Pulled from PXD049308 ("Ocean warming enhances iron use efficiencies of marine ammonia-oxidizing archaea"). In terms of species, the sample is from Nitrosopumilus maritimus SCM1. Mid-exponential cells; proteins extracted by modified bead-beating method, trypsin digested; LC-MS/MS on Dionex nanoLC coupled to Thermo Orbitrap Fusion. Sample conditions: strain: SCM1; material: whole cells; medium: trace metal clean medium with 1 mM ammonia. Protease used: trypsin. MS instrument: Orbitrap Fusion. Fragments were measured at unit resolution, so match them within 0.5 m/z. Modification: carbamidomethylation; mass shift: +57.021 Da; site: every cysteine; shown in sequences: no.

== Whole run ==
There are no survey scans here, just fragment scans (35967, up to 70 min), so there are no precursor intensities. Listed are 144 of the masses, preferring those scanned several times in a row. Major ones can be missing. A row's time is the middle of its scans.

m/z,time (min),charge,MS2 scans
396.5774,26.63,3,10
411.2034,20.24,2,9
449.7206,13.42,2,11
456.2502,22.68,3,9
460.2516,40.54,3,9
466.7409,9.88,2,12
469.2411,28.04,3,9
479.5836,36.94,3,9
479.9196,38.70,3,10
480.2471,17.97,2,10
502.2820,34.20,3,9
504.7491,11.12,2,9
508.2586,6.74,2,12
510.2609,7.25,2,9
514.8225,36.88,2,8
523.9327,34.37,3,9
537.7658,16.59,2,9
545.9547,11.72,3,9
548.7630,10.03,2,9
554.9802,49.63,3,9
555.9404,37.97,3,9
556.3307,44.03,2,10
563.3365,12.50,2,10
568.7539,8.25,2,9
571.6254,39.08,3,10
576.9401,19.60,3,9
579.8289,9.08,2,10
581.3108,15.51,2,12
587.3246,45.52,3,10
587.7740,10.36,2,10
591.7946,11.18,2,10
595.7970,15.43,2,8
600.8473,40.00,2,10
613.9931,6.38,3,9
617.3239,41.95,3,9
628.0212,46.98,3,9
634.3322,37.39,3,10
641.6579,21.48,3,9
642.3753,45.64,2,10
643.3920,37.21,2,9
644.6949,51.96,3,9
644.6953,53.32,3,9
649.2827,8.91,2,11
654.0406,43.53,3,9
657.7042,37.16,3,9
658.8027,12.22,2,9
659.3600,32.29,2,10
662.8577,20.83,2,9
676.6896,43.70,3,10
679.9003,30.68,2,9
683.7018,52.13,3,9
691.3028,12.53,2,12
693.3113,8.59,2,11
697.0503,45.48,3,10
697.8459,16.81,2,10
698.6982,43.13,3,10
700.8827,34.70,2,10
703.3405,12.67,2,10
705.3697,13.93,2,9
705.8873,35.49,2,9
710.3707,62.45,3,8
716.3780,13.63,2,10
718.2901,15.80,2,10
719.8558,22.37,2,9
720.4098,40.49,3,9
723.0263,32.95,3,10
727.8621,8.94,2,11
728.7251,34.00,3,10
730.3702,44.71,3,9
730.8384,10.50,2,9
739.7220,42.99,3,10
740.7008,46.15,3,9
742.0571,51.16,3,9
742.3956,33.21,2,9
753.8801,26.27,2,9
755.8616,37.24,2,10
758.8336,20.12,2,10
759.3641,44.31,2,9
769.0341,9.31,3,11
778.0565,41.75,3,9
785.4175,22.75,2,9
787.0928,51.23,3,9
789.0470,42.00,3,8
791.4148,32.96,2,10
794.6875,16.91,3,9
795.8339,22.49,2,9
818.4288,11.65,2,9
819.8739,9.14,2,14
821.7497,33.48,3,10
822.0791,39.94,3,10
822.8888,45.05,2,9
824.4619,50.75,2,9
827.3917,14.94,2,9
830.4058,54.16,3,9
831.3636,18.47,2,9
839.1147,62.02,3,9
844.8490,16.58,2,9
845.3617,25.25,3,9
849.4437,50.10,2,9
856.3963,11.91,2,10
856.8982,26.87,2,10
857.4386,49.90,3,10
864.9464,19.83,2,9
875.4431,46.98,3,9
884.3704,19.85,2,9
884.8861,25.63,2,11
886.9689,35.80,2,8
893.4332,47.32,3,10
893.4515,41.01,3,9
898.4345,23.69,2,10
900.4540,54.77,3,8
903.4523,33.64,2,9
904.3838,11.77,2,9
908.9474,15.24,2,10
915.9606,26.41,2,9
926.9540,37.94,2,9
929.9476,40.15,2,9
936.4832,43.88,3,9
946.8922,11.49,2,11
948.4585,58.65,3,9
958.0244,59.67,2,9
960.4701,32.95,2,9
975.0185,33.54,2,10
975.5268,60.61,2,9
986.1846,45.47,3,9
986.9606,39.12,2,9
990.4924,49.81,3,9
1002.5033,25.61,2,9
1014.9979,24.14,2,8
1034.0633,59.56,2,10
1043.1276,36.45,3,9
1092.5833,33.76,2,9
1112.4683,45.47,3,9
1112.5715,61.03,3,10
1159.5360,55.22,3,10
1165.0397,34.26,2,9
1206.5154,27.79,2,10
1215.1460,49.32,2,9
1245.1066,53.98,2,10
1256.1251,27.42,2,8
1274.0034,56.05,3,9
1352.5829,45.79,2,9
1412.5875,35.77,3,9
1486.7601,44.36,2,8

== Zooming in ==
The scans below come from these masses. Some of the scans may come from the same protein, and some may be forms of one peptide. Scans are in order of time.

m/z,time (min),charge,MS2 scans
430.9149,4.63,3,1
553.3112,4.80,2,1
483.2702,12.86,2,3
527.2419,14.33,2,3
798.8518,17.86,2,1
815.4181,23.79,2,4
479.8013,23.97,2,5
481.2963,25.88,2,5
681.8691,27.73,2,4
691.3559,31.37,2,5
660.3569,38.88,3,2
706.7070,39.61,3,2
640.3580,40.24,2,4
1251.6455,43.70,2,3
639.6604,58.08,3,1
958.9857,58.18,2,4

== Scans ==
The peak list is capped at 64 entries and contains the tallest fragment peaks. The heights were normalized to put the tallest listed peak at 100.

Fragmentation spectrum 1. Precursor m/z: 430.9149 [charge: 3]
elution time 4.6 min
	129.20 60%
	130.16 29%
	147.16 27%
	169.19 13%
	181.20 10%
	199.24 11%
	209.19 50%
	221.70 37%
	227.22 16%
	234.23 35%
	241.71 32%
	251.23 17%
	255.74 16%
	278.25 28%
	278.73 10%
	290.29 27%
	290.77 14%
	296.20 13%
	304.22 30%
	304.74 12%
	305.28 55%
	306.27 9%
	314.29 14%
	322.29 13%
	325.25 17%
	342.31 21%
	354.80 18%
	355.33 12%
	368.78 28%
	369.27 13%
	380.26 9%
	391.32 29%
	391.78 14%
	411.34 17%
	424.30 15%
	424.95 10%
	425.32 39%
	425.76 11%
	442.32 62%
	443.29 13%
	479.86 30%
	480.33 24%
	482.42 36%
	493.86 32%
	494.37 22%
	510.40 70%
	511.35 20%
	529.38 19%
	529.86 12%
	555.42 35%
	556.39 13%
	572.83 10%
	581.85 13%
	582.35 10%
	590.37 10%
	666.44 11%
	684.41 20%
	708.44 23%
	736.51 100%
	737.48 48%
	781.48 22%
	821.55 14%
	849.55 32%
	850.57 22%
Annotation:
y(1)+	147.16
y(2)+	234.23
y(3)+	305.28
y(4)+	442.32
y(4)++	221.70
y(5)+	555.42
y(6)+	684.41
y(7)+	781.48
y(7)++	391.32
b(3)+	342.31
b(5)+	510.40
b(5)++	255.74
b(6)++	304.22
b(7)+	736.51
b(7)++	368.78
b(8)+	849.55
b(9)++	493.86
b(10)++	529.38
b(11)++	572.83
y(1)-H2O+	129.20
y(4)-H2O+	424.30
b(2)-NH3+	169.19
b(3)-NH3+	325.25
a(3)+	314.29
a(4)+	411.34
y(4)+ M+1	443.29
b(5)+ M+1	511.35
y(5)+ M+1	556.39
b(7)+ M+1	737.48
b(8)+ M+1	850.57
Sequences that fit:
* GKRPAPEIHASK (confidence 99%)

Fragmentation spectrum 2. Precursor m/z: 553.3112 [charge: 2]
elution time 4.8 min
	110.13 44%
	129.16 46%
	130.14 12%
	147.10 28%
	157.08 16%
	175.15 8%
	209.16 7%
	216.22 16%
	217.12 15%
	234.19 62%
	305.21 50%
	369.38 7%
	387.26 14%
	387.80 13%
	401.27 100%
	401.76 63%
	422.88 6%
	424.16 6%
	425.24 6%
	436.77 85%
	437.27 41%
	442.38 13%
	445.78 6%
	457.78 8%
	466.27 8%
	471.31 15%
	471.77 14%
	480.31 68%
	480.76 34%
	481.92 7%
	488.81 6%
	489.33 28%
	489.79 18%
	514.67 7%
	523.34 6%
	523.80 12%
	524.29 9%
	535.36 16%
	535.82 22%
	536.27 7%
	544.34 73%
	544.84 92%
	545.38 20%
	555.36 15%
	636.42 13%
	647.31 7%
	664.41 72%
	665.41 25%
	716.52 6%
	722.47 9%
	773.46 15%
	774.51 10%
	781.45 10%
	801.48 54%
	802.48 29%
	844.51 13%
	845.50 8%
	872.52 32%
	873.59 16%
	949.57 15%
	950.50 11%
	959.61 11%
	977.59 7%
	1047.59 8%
Relative to scan 1, this peptide measures about 185.12 Da lighter. Shared peaks include scan 1's y(1)+, y(2)+, y(3)+, y(4)+, y(5)+ and y(7)+. Moved by the same mass, divided by the ion's charge: that scan's b(8)+ to 664.41 (b(6)+ here), b(9)++ to 401.27 (b(7)++ here), b(10)++ to 436.77 (b(8)++ here), b(11)++ to 480.31 (b(9)++ here).
Annotation:
y(1)+	147.10
y(2)+	234.19
y(3)+	305.21
y(4)+	442.38
y(5)+	555.36
y(7)+	781.45
y(9)+	949.57
b(6)+	664.41
b(7)+	801.48
b(7)++	401.27
b(8)+	872.52
b(8)++	436.77
b(9)+	959.61
b(9)++	480.31
y(2)-H2O+	216.22
y(4)-H2O+	424.16
y(4)-NH3+	425.24
y(9)-H2O++	466.27
b(6)-NH3+	647.31
a(1)+	129.16
a(5)+	523.34
a(6)+	636.42
a(7)+	773.46
a(8)+	844.51
p-H2O++	544.34
imm(H)	110.13
b(6)+ M+1	665.41
b(7)+ M+1	802.48
b(8)+ M+1	873.59
y(9)+ M+1	950.50
Sequences that fit:
* RPAPEIHASK (confidence 99%)

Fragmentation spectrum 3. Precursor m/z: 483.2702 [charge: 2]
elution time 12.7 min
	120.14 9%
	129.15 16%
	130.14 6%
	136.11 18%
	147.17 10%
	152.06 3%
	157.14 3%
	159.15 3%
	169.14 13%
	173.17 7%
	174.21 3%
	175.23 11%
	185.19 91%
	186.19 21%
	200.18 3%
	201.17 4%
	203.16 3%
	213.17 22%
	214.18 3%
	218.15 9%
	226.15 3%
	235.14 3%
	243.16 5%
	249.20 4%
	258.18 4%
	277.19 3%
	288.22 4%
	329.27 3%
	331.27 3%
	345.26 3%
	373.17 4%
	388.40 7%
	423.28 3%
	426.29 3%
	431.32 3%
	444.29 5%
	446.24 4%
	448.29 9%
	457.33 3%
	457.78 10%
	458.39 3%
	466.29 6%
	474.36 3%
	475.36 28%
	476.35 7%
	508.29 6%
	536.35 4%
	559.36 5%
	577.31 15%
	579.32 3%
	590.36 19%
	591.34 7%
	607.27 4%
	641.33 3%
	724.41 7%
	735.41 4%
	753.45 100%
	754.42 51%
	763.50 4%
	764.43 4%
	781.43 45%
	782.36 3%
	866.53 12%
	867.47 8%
Annotation:
y(1)+	147.17
y(2)+	218.15
y(3)+	331.27
y(4)+	388.40
y(5)+	475.36
y(6)+	590.36
y(7)+	753.45
y(8)+	866.53
b(2)+	213.17
y(1)-H2O+	129.15
y(2)-H2O+	200.18
y(2)-NH3+	201.17
y(5)-H2O+	457.33
y(5)-NH3+	458.39
y(7)-H2O+	735.41
a(2)+	185.19
imm(Y)	136.11
y(5)+ M+1	476.35
y(6)+ M+1	591.34
y(7)+ M+1	754.42
y(8)+ M+1	867.47
Sequences that fit:
* VIYDSGLAK (confidence 99%)

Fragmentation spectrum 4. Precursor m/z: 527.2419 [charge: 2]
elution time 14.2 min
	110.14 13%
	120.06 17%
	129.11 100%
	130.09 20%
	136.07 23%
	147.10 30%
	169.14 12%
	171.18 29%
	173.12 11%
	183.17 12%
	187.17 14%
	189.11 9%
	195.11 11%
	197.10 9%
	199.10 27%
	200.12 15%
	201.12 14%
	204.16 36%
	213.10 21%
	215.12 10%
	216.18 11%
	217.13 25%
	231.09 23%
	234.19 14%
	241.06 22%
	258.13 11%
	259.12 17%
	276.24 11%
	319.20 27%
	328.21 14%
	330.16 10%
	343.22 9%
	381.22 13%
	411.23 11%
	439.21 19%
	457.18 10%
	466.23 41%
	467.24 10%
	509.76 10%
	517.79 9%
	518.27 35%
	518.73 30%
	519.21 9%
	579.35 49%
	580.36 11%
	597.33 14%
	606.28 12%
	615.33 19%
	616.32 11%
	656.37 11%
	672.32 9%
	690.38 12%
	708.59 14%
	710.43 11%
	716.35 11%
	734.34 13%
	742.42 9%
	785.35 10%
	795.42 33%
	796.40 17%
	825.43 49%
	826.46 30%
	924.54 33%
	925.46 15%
Annotation:
y(1)+	147.10
y(2)+	204.16
y(3)+	319.20
y(4)+	466.23
y(5)+	579.35
y(7)+	795.42
y(8)+	924.54
b(2)+	259.12
y(1)-H2O+	129.11
y(2)-NH3+	187.17
y(6)-H2O+	690.38
b(2)-H2O+	241.06
b(3)-H2O+	328.21
b(4)-H2O+	457.18
a(2)+	231.09
p-H2O++	518.27
imm(F)	120.06
y(4)+ M+1	467.24
y(5)+ M+1	580.36
y(7)+ M+1	796.40
y(8)+ M+1	925.46
Sequences that fit:
* EESELFDGK (confidence 99%)

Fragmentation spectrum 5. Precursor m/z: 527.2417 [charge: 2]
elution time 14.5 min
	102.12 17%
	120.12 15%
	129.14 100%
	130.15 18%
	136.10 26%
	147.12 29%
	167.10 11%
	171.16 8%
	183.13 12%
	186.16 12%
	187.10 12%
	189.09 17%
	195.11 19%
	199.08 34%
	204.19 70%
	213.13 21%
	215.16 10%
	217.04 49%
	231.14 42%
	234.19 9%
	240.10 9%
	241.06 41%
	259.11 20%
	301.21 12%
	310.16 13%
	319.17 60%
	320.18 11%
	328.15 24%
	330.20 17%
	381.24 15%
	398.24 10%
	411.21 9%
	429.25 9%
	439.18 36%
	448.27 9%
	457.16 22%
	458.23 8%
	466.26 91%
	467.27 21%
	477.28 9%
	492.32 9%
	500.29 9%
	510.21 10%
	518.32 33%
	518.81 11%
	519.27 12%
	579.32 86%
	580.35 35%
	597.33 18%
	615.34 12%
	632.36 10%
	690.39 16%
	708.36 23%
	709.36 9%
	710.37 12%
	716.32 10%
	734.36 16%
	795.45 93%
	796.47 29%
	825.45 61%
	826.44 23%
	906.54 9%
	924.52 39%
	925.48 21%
The same precursor as scan 4 and at about the same time. The peaks in common include that scan's b(2)+, y(1)+, y(2)+, y(3)+, y(4)+, y(5)+, y(7)+ and y(8)+.
Annotation:
y(1)+	147.12
y(2)+	204.19
y(3)+	319.17
y(4)+	466.26
y(5)+	579.32
y(6)+	708.36
y(7)+	795.45
y(7)++	398.24
y(8)+	924.52
b(2)+	259.11
y(1)-H2O+	129.14
y(2)-H2O+	186.16
y(2)-NH3+	187.10
y(3)-H2O+	301.21
y(4)-H2O+	448.27
y(6)-H2O+	690.39
b(2)-H2O+	241.06
b(3)-H2O+	328.15
b(4)-H2O+	457.16
a(1)+	102.12
a(2)+	231.14
p-H2O++	518.32
imm(F)	120.12
b(4)-H2O+ M+1	458.23
y(4)+ M+1	467.27
y(5)+ M+1	580.35
y(6)+ M+1	709.36
y(7)+ M+1	796.47
y(8)+ M+1	925.48
Sequences that fit:
* EESELFDGK (confidence 99%)

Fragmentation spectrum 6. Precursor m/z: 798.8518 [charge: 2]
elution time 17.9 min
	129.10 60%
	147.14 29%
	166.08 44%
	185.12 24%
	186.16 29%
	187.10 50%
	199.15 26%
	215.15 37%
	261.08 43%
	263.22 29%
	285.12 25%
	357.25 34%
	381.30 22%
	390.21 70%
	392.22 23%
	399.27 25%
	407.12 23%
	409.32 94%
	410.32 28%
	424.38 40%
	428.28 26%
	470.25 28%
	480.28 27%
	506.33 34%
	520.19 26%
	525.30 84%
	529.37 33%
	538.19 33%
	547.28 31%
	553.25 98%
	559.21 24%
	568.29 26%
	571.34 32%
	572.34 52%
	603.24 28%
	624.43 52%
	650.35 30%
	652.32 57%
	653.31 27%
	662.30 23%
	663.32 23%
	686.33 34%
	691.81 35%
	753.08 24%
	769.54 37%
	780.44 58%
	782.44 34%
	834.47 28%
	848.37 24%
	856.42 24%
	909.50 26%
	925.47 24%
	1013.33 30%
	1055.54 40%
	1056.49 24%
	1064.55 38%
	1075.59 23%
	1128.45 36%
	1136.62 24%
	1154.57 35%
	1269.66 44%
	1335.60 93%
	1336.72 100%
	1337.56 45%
Annotation:
y(1)+	166.08
y(5)+	624.43
b(4)+	399.27
b(5)+	470.25
b(6)+	571.34
b(7)+	686.33
y(6)-H2O+	663.32
b(4)-H2O+	381.30
b(6)-H2O+	553.25
Sequences that fit:
* AVDIATDTEGEETVM[Oxidation] (confidence 90%)

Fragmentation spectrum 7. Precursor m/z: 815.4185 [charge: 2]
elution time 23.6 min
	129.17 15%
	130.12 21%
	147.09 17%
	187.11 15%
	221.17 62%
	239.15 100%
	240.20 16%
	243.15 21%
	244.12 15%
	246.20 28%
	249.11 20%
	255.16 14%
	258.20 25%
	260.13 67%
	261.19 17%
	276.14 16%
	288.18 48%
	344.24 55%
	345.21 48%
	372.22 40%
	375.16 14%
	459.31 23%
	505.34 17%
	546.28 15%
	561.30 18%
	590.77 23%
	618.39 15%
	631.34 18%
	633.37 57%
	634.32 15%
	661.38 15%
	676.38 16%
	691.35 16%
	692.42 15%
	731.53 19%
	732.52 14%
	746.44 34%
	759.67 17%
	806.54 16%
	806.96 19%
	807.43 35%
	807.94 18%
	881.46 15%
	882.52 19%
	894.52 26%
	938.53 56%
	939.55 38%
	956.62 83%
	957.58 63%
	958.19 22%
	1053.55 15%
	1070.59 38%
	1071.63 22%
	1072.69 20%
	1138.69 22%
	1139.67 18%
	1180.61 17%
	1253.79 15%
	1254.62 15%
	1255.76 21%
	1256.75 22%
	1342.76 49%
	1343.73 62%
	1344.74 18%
Annotation:
y(1)+	147.09
y(2)+	276.14
y(5)+	631.34
y(7)+	881.46
y(8)+	938.53
y(10)+	1138.69
y(12)++	691.35
b(2)+	249.11
y(1)-H2O+	129.17
y(1)-NH3+	130.12
y(2)-H2O+	258.20
b(5)-H2O+	561.30
a(2)+	221.17
p-H2O++	806.54
y(8)+ M+1	939.55
y(10)+ M+1	1139.67
Sequences that fit:
* TFENSIGHLNQLEK (confidence 95%)

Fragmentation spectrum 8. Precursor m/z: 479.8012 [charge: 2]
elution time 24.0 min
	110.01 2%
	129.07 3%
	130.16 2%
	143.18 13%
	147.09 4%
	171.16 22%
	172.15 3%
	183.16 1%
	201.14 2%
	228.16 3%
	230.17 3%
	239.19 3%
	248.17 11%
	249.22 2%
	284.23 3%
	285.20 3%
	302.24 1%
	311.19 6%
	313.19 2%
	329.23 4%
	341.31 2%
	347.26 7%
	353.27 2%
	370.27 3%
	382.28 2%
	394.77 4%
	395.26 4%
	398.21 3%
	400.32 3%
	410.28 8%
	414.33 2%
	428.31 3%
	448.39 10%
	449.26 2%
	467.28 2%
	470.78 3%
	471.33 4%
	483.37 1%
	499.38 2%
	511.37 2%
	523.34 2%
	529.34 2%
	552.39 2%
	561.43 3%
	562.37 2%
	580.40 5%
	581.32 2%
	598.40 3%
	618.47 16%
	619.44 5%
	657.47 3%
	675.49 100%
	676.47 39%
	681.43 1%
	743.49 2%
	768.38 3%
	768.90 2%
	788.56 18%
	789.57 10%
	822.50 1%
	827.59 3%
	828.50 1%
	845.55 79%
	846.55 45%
Annotation:
y(1)+	147.09
y(2)+	248.17
y(3)+	347.26
y(4)+	448.39
y(5)+	561.43
y(6)+	618.47
y(7)+	675.49
y(8)+	788.56
y(8)++	394.77
y(9)+	845.55
b(2)+	171.16
b(3)+	284.23
b(5)+	398.21
b(6)+	511.37
y(1)-H2O+	129.07
y(2)-H2O+	230.17
y(7)-H2O+	657.47
y(9)-H2O+	827.59
a(2)+	143.18
a(5)+	370.27
y(4)+ M+1	449.26
y(6)+ M+1	619.44
y(7)+ M+1	676.47
y(8)+ M+1	789.57
y(9)+ M+1	846.55
Sequences that fit:
* IGIGGLTVTK (confidence 99%)

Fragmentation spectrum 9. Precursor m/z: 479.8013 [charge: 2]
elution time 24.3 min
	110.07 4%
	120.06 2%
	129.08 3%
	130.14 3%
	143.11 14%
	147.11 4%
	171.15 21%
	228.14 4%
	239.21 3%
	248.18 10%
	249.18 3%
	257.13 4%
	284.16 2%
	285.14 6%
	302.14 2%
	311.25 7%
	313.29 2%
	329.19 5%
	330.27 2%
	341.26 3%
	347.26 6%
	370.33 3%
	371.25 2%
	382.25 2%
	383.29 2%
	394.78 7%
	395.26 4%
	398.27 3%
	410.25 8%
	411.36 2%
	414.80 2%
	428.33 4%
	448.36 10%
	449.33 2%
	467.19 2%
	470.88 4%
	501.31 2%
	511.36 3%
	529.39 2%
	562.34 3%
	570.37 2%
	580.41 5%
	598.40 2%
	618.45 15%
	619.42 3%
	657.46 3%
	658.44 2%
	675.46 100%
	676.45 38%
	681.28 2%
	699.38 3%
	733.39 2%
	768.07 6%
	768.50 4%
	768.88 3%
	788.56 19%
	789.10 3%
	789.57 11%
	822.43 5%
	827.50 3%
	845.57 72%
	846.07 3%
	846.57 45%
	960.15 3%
Same precursor as scan 8 and at about the same time. Recurring here: that scan's y(2)+, y(3)+, y(4)+, y(6)+, y(7)+, y(8)+, y(8)++ and y(9)+.
Annotation:
y(1)+	147.11
y(2)+	248.18
y(3)+	347.26
y(4)+	448.36
y(6)+	618.45
y(7)+	675.46
y(8)+	788.56
y(8)++	394.78
y(9)+	845.57
b(2)+	171.15
b(4)+	341.26
b(5)+	398.27
b(6)+	511.36
y(1)-H2O+	129.08
y(7)-H2O+	657.46
y(9)-H2O+	827.50
a(2)+	143.11
a(4)+	313.29
a(5)+	370.33
p-H2O++	470.88
y(4)+ M+1	449.33
y(6)+ M+1	619.42
y(7)+ M+1	676.45
Sequences that fit:
* IGIGGLTVTK (confidence 99%)

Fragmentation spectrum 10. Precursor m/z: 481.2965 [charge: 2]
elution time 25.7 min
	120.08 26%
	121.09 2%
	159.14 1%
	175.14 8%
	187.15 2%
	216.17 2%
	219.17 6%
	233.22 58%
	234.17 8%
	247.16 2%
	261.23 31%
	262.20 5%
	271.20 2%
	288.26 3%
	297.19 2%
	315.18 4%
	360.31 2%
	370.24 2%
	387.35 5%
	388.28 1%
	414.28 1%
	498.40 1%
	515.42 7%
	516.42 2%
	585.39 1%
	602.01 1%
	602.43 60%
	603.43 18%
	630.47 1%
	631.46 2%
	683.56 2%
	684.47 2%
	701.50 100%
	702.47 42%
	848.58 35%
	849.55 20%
Annotation:
y(1)+	175.14
y(2)+	288.26
y(3)+	387.35
y(4)+	515.42
y(5)+	602.43
y(6)+	701.50
y(7)+	848.58
b(2)+	261.23
b(3)+	360.31
y(6)-H2O+	683.56
y(6)-NH3+	684.47
a(2)+	233.22
imm(F)	120.08
y(3)+ M+1	388.28
y(4)+ M+1	516.42
y(5)+ M+1	603.43
y(6)+ M+1	702.47
y(7)+ M+1	849.55
Sequences that fit:
* IFVSQVLR (confidence 99%)

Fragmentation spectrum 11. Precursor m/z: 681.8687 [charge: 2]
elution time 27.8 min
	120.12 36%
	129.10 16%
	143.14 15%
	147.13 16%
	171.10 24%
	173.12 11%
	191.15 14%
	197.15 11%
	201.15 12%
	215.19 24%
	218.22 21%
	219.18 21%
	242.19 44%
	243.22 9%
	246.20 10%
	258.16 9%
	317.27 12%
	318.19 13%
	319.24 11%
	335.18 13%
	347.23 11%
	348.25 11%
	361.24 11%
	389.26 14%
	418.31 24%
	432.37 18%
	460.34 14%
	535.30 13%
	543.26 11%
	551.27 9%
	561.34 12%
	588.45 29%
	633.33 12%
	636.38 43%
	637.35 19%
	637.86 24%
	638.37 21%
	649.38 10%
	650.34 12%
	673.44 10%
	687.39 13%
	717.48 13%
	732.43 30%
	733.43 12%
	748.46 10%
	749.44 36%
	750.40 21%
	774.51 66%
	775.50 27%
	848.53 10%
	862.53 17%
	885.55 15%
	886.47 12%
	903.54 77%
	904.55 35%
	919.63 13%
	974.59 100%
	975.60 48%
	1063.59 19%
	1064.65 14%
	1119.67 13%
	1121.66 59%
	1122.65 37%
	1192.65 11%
Annotation:
y(1)+	147.13
y(2)+	218.22
y(3)+	317.27
y(4)+	418.31
y(6)+	588.45
y(7)+	717.48
y(8)+	774.51
y(9)+	903.54
y(10)+	974.59
y(11)+	1121.66
b(2)+	129.10
b(3)+	242.19
b(4)+	389.26
b(5)+	460.34
y(2)-NH3+	201.15
y(9)-H2O+	885.55
a(4)+	361.24
a(5)+	432.37
a(6)+ or y(11)++	561.34
imm(F)	120.12
y(9)+ M+1	904.55
y(10)+ M+1	975.60
y(11)+ M+1	1122.65
Sequences that fit:
* AGIFAEGEGITVAK (confidence 99%)

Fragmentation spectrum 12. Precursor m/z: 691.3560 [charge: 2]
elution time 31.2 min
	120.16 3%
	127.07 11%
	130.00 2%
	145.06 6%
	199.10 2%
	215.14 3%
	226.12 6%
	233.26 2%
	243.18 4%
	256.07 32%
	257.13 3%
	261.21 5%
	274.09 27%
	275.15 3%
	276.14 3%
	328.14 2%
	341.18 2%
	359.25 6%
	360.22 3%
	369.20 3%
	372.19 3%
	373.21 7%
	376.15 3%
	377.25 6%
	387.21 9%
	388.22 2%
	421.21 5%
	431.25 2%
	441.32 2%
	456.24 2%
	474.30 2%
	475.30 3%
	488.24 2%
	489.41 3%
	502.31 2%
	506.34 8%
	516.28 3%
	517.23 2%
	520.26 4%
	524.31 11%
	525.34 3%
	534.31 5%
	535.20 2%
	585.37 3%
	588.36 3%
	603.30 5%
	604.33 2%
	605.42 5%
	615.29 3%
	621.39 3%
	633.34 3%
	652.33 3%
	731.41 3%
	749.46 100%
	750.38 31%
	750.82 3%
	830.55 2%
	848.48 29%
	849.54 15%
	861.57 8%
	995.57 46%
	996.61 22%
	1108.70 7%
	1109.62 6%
Annotation:
y(3)+	377.25
y(4)+	524.31
y(5)+	652.33
y(6)+	749.46
y(7)+	848.48
y(8)+	995.57
y(9)+	1108.70
b(2)+	145.06
b(3)+	274.09
b(4)+	387.21
b(5)+	534.31
b(6)+	633.34
y(6)-H2O+	731.41
b(2)-H2O+	127.07
b(3)-H2O+	256.07
b(4)-H2O+	369.20
b(5)-H2O+	516.28
b(6)-H2O+	615.29
imm(F)	120.16
b(4)+ M+1	388.22
y(4)+ M+1	525.34
b(5)+ M+1	535.20
y(6)+ M+1	750.38
y(7)+ M+1	849.54
y(8)+ M+1	996.61
y(9)+ M+1	1109.62
Sequences that fit:
* GSEIFVPQFTEK (confidence 99%)

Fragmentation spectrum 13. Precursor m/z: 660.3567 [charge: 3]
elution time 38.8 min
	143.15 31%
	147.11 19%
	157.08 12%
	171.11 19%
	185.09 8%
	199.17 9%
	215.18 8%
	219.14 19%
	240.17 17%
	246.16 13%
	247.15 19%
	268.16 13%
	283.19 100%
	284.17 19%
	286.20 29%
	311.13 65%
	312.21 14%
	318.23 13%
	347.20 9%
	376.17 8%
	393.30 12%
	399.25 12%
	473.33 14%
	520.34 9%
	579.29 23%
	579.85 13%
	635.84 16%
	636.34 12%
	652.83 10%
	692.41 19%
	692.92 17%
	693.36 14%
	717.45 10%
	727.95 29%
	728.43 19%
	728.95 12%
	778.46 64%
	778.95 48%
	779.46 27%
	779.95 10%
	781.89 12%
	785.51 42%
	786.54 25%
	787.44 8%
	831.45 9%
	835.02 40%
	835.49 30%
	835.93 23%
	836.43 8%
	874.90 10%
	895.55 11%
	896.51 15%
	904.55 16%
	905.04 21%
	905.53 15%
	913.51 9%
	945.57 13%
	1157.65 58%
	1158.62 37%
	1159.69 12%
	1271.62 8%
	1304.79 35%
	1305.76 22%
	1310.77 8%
Annotation:
y(1)+	147.11
y(2)+	246.16
y(8)+	945.57
y(8)++	473.33
y(10)+	1157.65
y(10)++	579.29
y(11)++	635.84
y(12)++	692.41
y(13)++	727.95
y(14)++	778.46
y(15)++	835.02
b(2)+	311.13
a(2)+	283.19
y(10)+ M+1	1158.62
Sequences that fit:
* YFITAIIPDAREDEVVK (confidence 99%)

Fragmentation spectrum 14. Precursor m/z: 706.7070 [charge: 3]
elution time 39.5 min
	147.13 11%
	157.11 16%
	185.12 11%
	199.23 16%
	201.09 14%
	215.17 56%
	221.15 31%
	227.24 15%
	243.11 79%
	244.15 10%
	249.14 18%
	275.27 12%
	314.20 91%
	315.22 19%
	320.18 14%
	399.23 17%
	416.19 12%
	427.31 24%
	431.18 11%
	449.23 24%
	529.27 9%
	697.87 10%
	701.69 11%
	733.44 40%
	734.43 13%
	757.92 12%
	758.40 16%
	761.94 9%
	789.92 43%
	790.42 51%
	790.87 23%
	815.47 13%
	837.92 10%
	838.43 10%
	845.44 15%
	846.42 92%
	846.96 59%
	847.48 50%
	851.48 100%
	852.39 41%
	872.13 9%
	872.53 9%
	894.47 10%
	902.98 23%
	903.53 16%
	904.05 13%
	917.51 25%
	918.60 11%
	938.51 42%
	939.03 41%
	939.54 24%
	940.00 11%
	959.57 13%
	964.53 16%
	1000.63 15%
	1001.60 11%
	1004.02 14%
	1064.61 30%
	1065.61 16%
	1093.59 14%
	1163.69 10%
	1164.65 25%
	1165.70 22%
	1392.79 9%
Annotation:
y(1)+	147.13
y(2)+	275.27
y(6)+	733.44
y(8)+	917.51
y(9)+	1064.61
y(10)+	1163.69
y(12)+	1392.79
y(14)++	789.92
y(16)++	902.98
y(17)++	938.51
b(2)+	243.11
b(3)+	314.20
b(4)+	427.31
a(2)+	215.17
y(7)+ or y(15)++	846.42
y(6)+ M+1	734.43
y(8)+ M+1	918.60
y(9)+ M+1	1065.61
Sequences that fit:
* IEAILGENDVM[Oxidation]AISEELKK (confidence 99%)

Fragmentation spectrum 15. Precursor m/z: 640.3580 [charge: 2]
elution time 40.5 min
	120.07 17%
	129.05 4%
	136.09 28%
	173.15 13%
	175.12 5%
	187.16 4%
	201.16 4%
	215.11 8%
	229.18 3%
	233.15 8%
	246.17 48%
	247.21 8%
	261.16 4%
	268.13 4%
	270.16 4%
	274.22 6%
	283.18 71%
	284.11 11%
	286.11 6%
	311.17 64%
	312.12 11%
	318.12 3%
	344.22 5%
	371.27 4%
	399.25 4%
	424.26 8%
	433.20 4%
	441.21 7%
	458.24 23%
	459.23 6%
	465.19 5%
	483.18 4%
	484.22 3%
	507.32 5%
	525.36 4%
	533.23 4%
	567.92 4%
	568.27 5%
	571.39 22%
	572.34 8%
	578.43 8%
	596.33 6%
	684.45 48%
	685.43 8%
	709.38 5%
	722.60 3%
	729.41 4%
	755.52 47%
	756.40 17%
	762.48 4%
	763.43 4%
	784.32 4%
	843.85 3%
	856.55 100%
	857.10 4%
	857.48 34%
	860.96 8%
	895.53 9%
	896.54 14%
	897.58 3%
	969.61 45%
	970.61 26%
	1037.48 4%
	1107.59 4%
Relative to scan 13, the neutral mass is about 699.35 Da lighter. The peaks in common include scan 13's b(2)+. Shifted by that mass: scan 13's y(8)+ to 246.17 (y(2)+ here), y(10)+ to 458.24 (y(4)+ here).
Annotation:
y(1)+	175.12
y(2)+	246.17
y(4)+	458.24
y(5)+	571.39
y(6)+	684.45
y(7)+	755.52
y(8)+	856.55
y(9)+	969.61
b(2)+	311.17
b(3)+	424.26
b(4)+	525.36
b(5)+	596.33
b(6)+	709.38
y(2)-NH3+	229.18
y(3)-NH3+	344.22
y(4)-NH3+	441.21
b(4)-H2O+	507.32
b(5)-H2O+	578.43
a(2)+	283.18
imm(F)	120.07
y(4)+ M+1	459.23
y(5)+ M+1	572.34
y(6)+ M+1	685.43
y(7)+ M+1	756.40
y(9)+ M+1	970.61
Sequences that fit:
* YFITAIIPDAR (confidence 99%)

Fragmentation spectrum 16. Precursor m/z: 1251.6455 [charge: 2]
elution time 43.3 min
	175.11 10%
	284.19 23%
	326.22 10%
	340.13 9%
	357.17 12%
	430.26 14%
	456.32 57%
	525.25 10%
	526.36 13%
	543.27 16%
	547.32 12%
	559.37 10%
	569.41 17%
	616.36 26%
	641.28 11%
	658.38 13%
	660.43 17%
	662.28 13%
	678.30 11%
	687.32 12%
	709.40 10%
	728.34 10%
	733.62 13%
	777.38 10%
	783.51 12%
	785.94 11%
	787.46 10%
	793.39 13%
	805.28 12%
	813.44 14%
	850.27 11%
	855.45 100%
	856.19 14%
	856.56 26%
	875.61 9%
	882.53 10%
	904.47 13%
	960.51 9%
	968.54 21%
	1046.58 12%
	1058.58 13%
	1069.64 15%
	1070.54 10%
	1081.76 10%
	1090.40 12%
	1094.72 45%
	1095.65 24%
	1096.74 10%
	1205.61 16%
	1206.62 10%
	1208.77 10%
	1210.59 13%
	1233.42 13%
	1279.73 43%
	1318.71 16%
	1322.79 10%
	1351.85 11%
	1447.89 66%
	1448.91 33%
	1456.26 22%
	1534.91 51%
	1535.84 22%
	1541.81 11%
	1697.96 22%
Annotation:
y(5)+	559.37
y(6)+	616.36
y(7)+	687.32
y(9)+	855.45
y(11)+	1069.64
y(13)+	1279.73
y(15)+	1447.89
y(16)+	1534.91
y(17)+	1697.96
b(4)+	430.26
b(5)+	543.27
b(6)+	658.38
b(7)+	805.28
b(3)-H2O+	284.19
b(5)-H2O+	525.25
b(5)-NH3+	526.36
b(6)-NH3+	641.28
b(7)-H2O+	787.46
b(11)-H2O+	1205.61
a(2)+	175.11
a(7)+	777.38
y(10)+ or b(8)+	968.54
y(11)+ M+1	1070.54
y(15)+ M+1	1448.91
y(16)+ M+1	1535.84
Sequences that fit:
* DSVQIDFYSPAPITLPAAGPEVSK (confidence 99%)

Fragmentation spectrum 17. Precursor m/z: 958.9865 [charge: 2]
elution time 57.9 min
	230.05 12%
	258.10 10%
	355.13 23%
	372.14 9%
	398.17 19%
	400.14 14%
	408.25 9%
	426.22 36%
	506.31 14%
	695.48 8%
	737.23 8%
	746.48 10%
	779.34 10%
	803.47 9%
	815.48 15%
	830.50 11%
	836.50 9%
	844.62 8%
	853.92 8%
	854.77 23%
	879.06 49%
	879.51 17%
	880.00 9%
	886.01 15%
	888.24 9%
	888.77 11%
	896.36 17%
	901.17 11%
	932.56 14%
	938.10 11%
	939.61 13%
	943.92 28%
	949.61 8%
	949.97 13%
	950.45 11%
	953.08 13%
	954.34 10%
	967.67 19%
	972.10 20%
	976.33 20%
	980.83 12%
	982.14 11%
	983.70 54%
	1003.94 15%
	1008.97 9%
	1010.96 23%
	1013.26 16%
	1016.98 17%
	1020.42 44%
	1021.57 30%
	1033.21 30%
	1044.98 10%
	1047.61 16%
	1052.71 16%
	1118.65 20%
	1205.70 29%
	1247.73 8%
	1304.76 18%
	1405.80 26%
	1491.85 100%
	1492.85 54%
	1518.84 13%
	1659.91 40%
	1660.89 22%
Annotation:
y(4)+	506.31
y(9)+	1047.61
y(10)+	1118.65
y(11)+	1247.73
y(13)+	1491.85
y(13)++	746.48
y(15)+	1659.91
y(16)++	879.06
b(2)+	258.10
b(3)+	355.13
b(4)+	426.22
b(4)-H2O+	408.25
a(2)+	230.05
a(4)+	398.17
y(7)-NH3+ or y(15)++	830.50
p-H2O++	949.97
y(13)+ M+1	1492.85
y(15)+ M+1	1660.89
Sequences that fit:
* CPPAPFEASLLIDSMLR (confidence 99%)

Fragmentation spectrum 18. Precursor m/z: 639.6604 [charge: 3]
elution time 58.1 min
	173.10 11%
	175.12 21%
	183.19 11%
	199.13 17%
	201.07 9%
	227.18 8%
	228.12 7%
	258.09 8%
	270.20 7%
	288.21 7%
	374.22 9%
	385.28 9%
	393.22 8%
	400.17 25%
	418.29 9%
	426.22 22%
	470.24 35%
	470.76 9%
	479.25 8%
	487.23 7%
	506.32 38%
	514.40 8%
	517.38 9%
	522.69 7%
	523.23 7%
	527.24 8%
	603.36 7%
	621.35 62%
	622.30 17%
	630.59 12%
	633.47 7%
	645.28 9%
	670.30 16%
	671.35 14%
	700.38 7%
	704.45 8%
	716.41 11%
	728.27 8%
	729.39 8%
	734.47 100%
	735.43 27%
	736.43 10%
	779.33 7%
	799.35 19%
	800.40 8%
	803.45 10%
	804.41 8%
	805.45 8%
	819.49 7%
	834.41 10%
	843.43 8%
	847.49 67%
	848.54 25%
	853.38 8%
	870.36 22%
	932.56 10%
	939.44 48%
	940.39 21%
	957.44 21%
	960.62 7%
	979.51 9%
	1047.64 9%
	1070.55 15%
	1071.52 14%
The same neutral mass as scan 17, at another charge and at about the same time. The peaks in common include that scan's b(2)+, b(4)+, y(4)+ and y(9)+.
Annotation:
y(1)+	175.12
y(2)+	288.21
y(4)+	506.32
y(5)+	621.35
y(6)+	734.47
y(7)+	847.49
y(8)+	960.62
y(9)+	1047.64
b(2)+	258.09
b(4)+	426.22
b(5)+	523.23
b(6)+	670.30
b(7)+	799.35
b(8)+	870.36
b(9)+	957.44
b(9)++	479.25
b(10)+	1070.55
y(2)-H2O+	270.20
y(5)-H2O+	603.36
y(6)-H2O+	716.41
b(9)-H2O+	939.44
b(9)-H2O++	470.24
y(5)+ M+1	622.30
y(6)+ M+1	735.43
b(7)+ M+1	800.40
y(7)+ M+1	848.54
b(9)-H2O+ M+1	940.39
Sequences that fit:
* CPPAPFEASLLIDSMLR (confidence 99%)

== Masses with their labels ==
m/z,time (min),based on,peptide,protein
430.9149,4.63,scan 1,GKRPAPEIHASK,Nitrogen regulatory protein P-II (A9A354)
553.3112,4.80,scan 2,RPAPEIHASK,Nitrogen regulatory protein P-II (A9A354)
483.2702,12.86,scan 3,VIYDSGLAK,FAD-dependent pyridine nucleotide-disulphide oxidoreductase (A9A3Y1)
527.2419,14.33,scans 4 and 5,EESELFDGK,FAD-dependent pyridine nucleotide-disulphide oxidoreductase (A9A3Y1)
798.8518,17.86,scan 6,AVDIATDTEGEETVM[Oxidation],Nitrogen regulatory protein P-II (A9A354)
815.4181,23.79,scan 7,TFENSIGHLNQLEK,FAD-dependent pyridine nucleotide-disulphide oxidoreductase (A9A3Y1)
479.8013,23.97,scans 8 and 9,IGIGGLTVTK,Nitrogen regulatory protein P-II (A9A354)
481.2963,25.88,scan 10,IFVSQVLR,Nitrogen regulatory protein P-II (A9A354)
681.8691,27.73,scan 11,AGIFAEGEGITVAK,FAD-dependent pyridine nucleotide-disulphide oxidoreductase (A9A3Y1)
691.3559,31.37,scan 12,GSEIFVPQFTEK,Nitrogen regulatory protein P-II (A9A354)
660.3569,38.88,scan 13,YFITAIIPDAREDEVVK,Nitrogen regulatory protein P-II (A9A354)
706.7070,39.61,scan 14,IEAILGENDVM[Oxidation]AISEELKK,Nitrogen regulatory protein P-II (A9A354)
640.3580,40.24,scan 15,YFITAIIPDAR,Nitrogen regulatory protein P-II (A9A354)
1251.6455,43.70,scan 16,DSVQIDFYSPAPITLPAAGPEVSK,FAD-dependent pyridine nucleotide-disulphide oxidoreductase (A9A3Y1)
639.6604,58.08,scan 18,CPPAPFEASLLIDSMLR,FAD-dependent pyridine nucleotide-disulphide oxidoreductase (A9A3Y1)
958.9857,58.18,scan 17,CPPAPFEASLLIDSMLR,FAD-dependent pyridine nucleotide-disulphide oxidoreductase (A9A3Y1)

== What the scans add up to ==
- Scans 1, 2, 6, 8, 9, 10, 12, 13, 14 and 15: 9 peptides of Nitrogen regulatory protein P-II (Nmar_0587, A9A354). These scans cover residues 4-32, 37-77 and 88-110 of its 110 residues.
- Scans 3, 4, 5, 7, 11, 16, 17 and 18: 6 peptides of FAD-dependent pyridine nucleotide-disulphide oxidoreductase (Nmar_1785, A9A3Y1). These scans cover residues 58-71, 158-174, 180-203, 253-261, 299-312 and 322-330 of its 382 residues.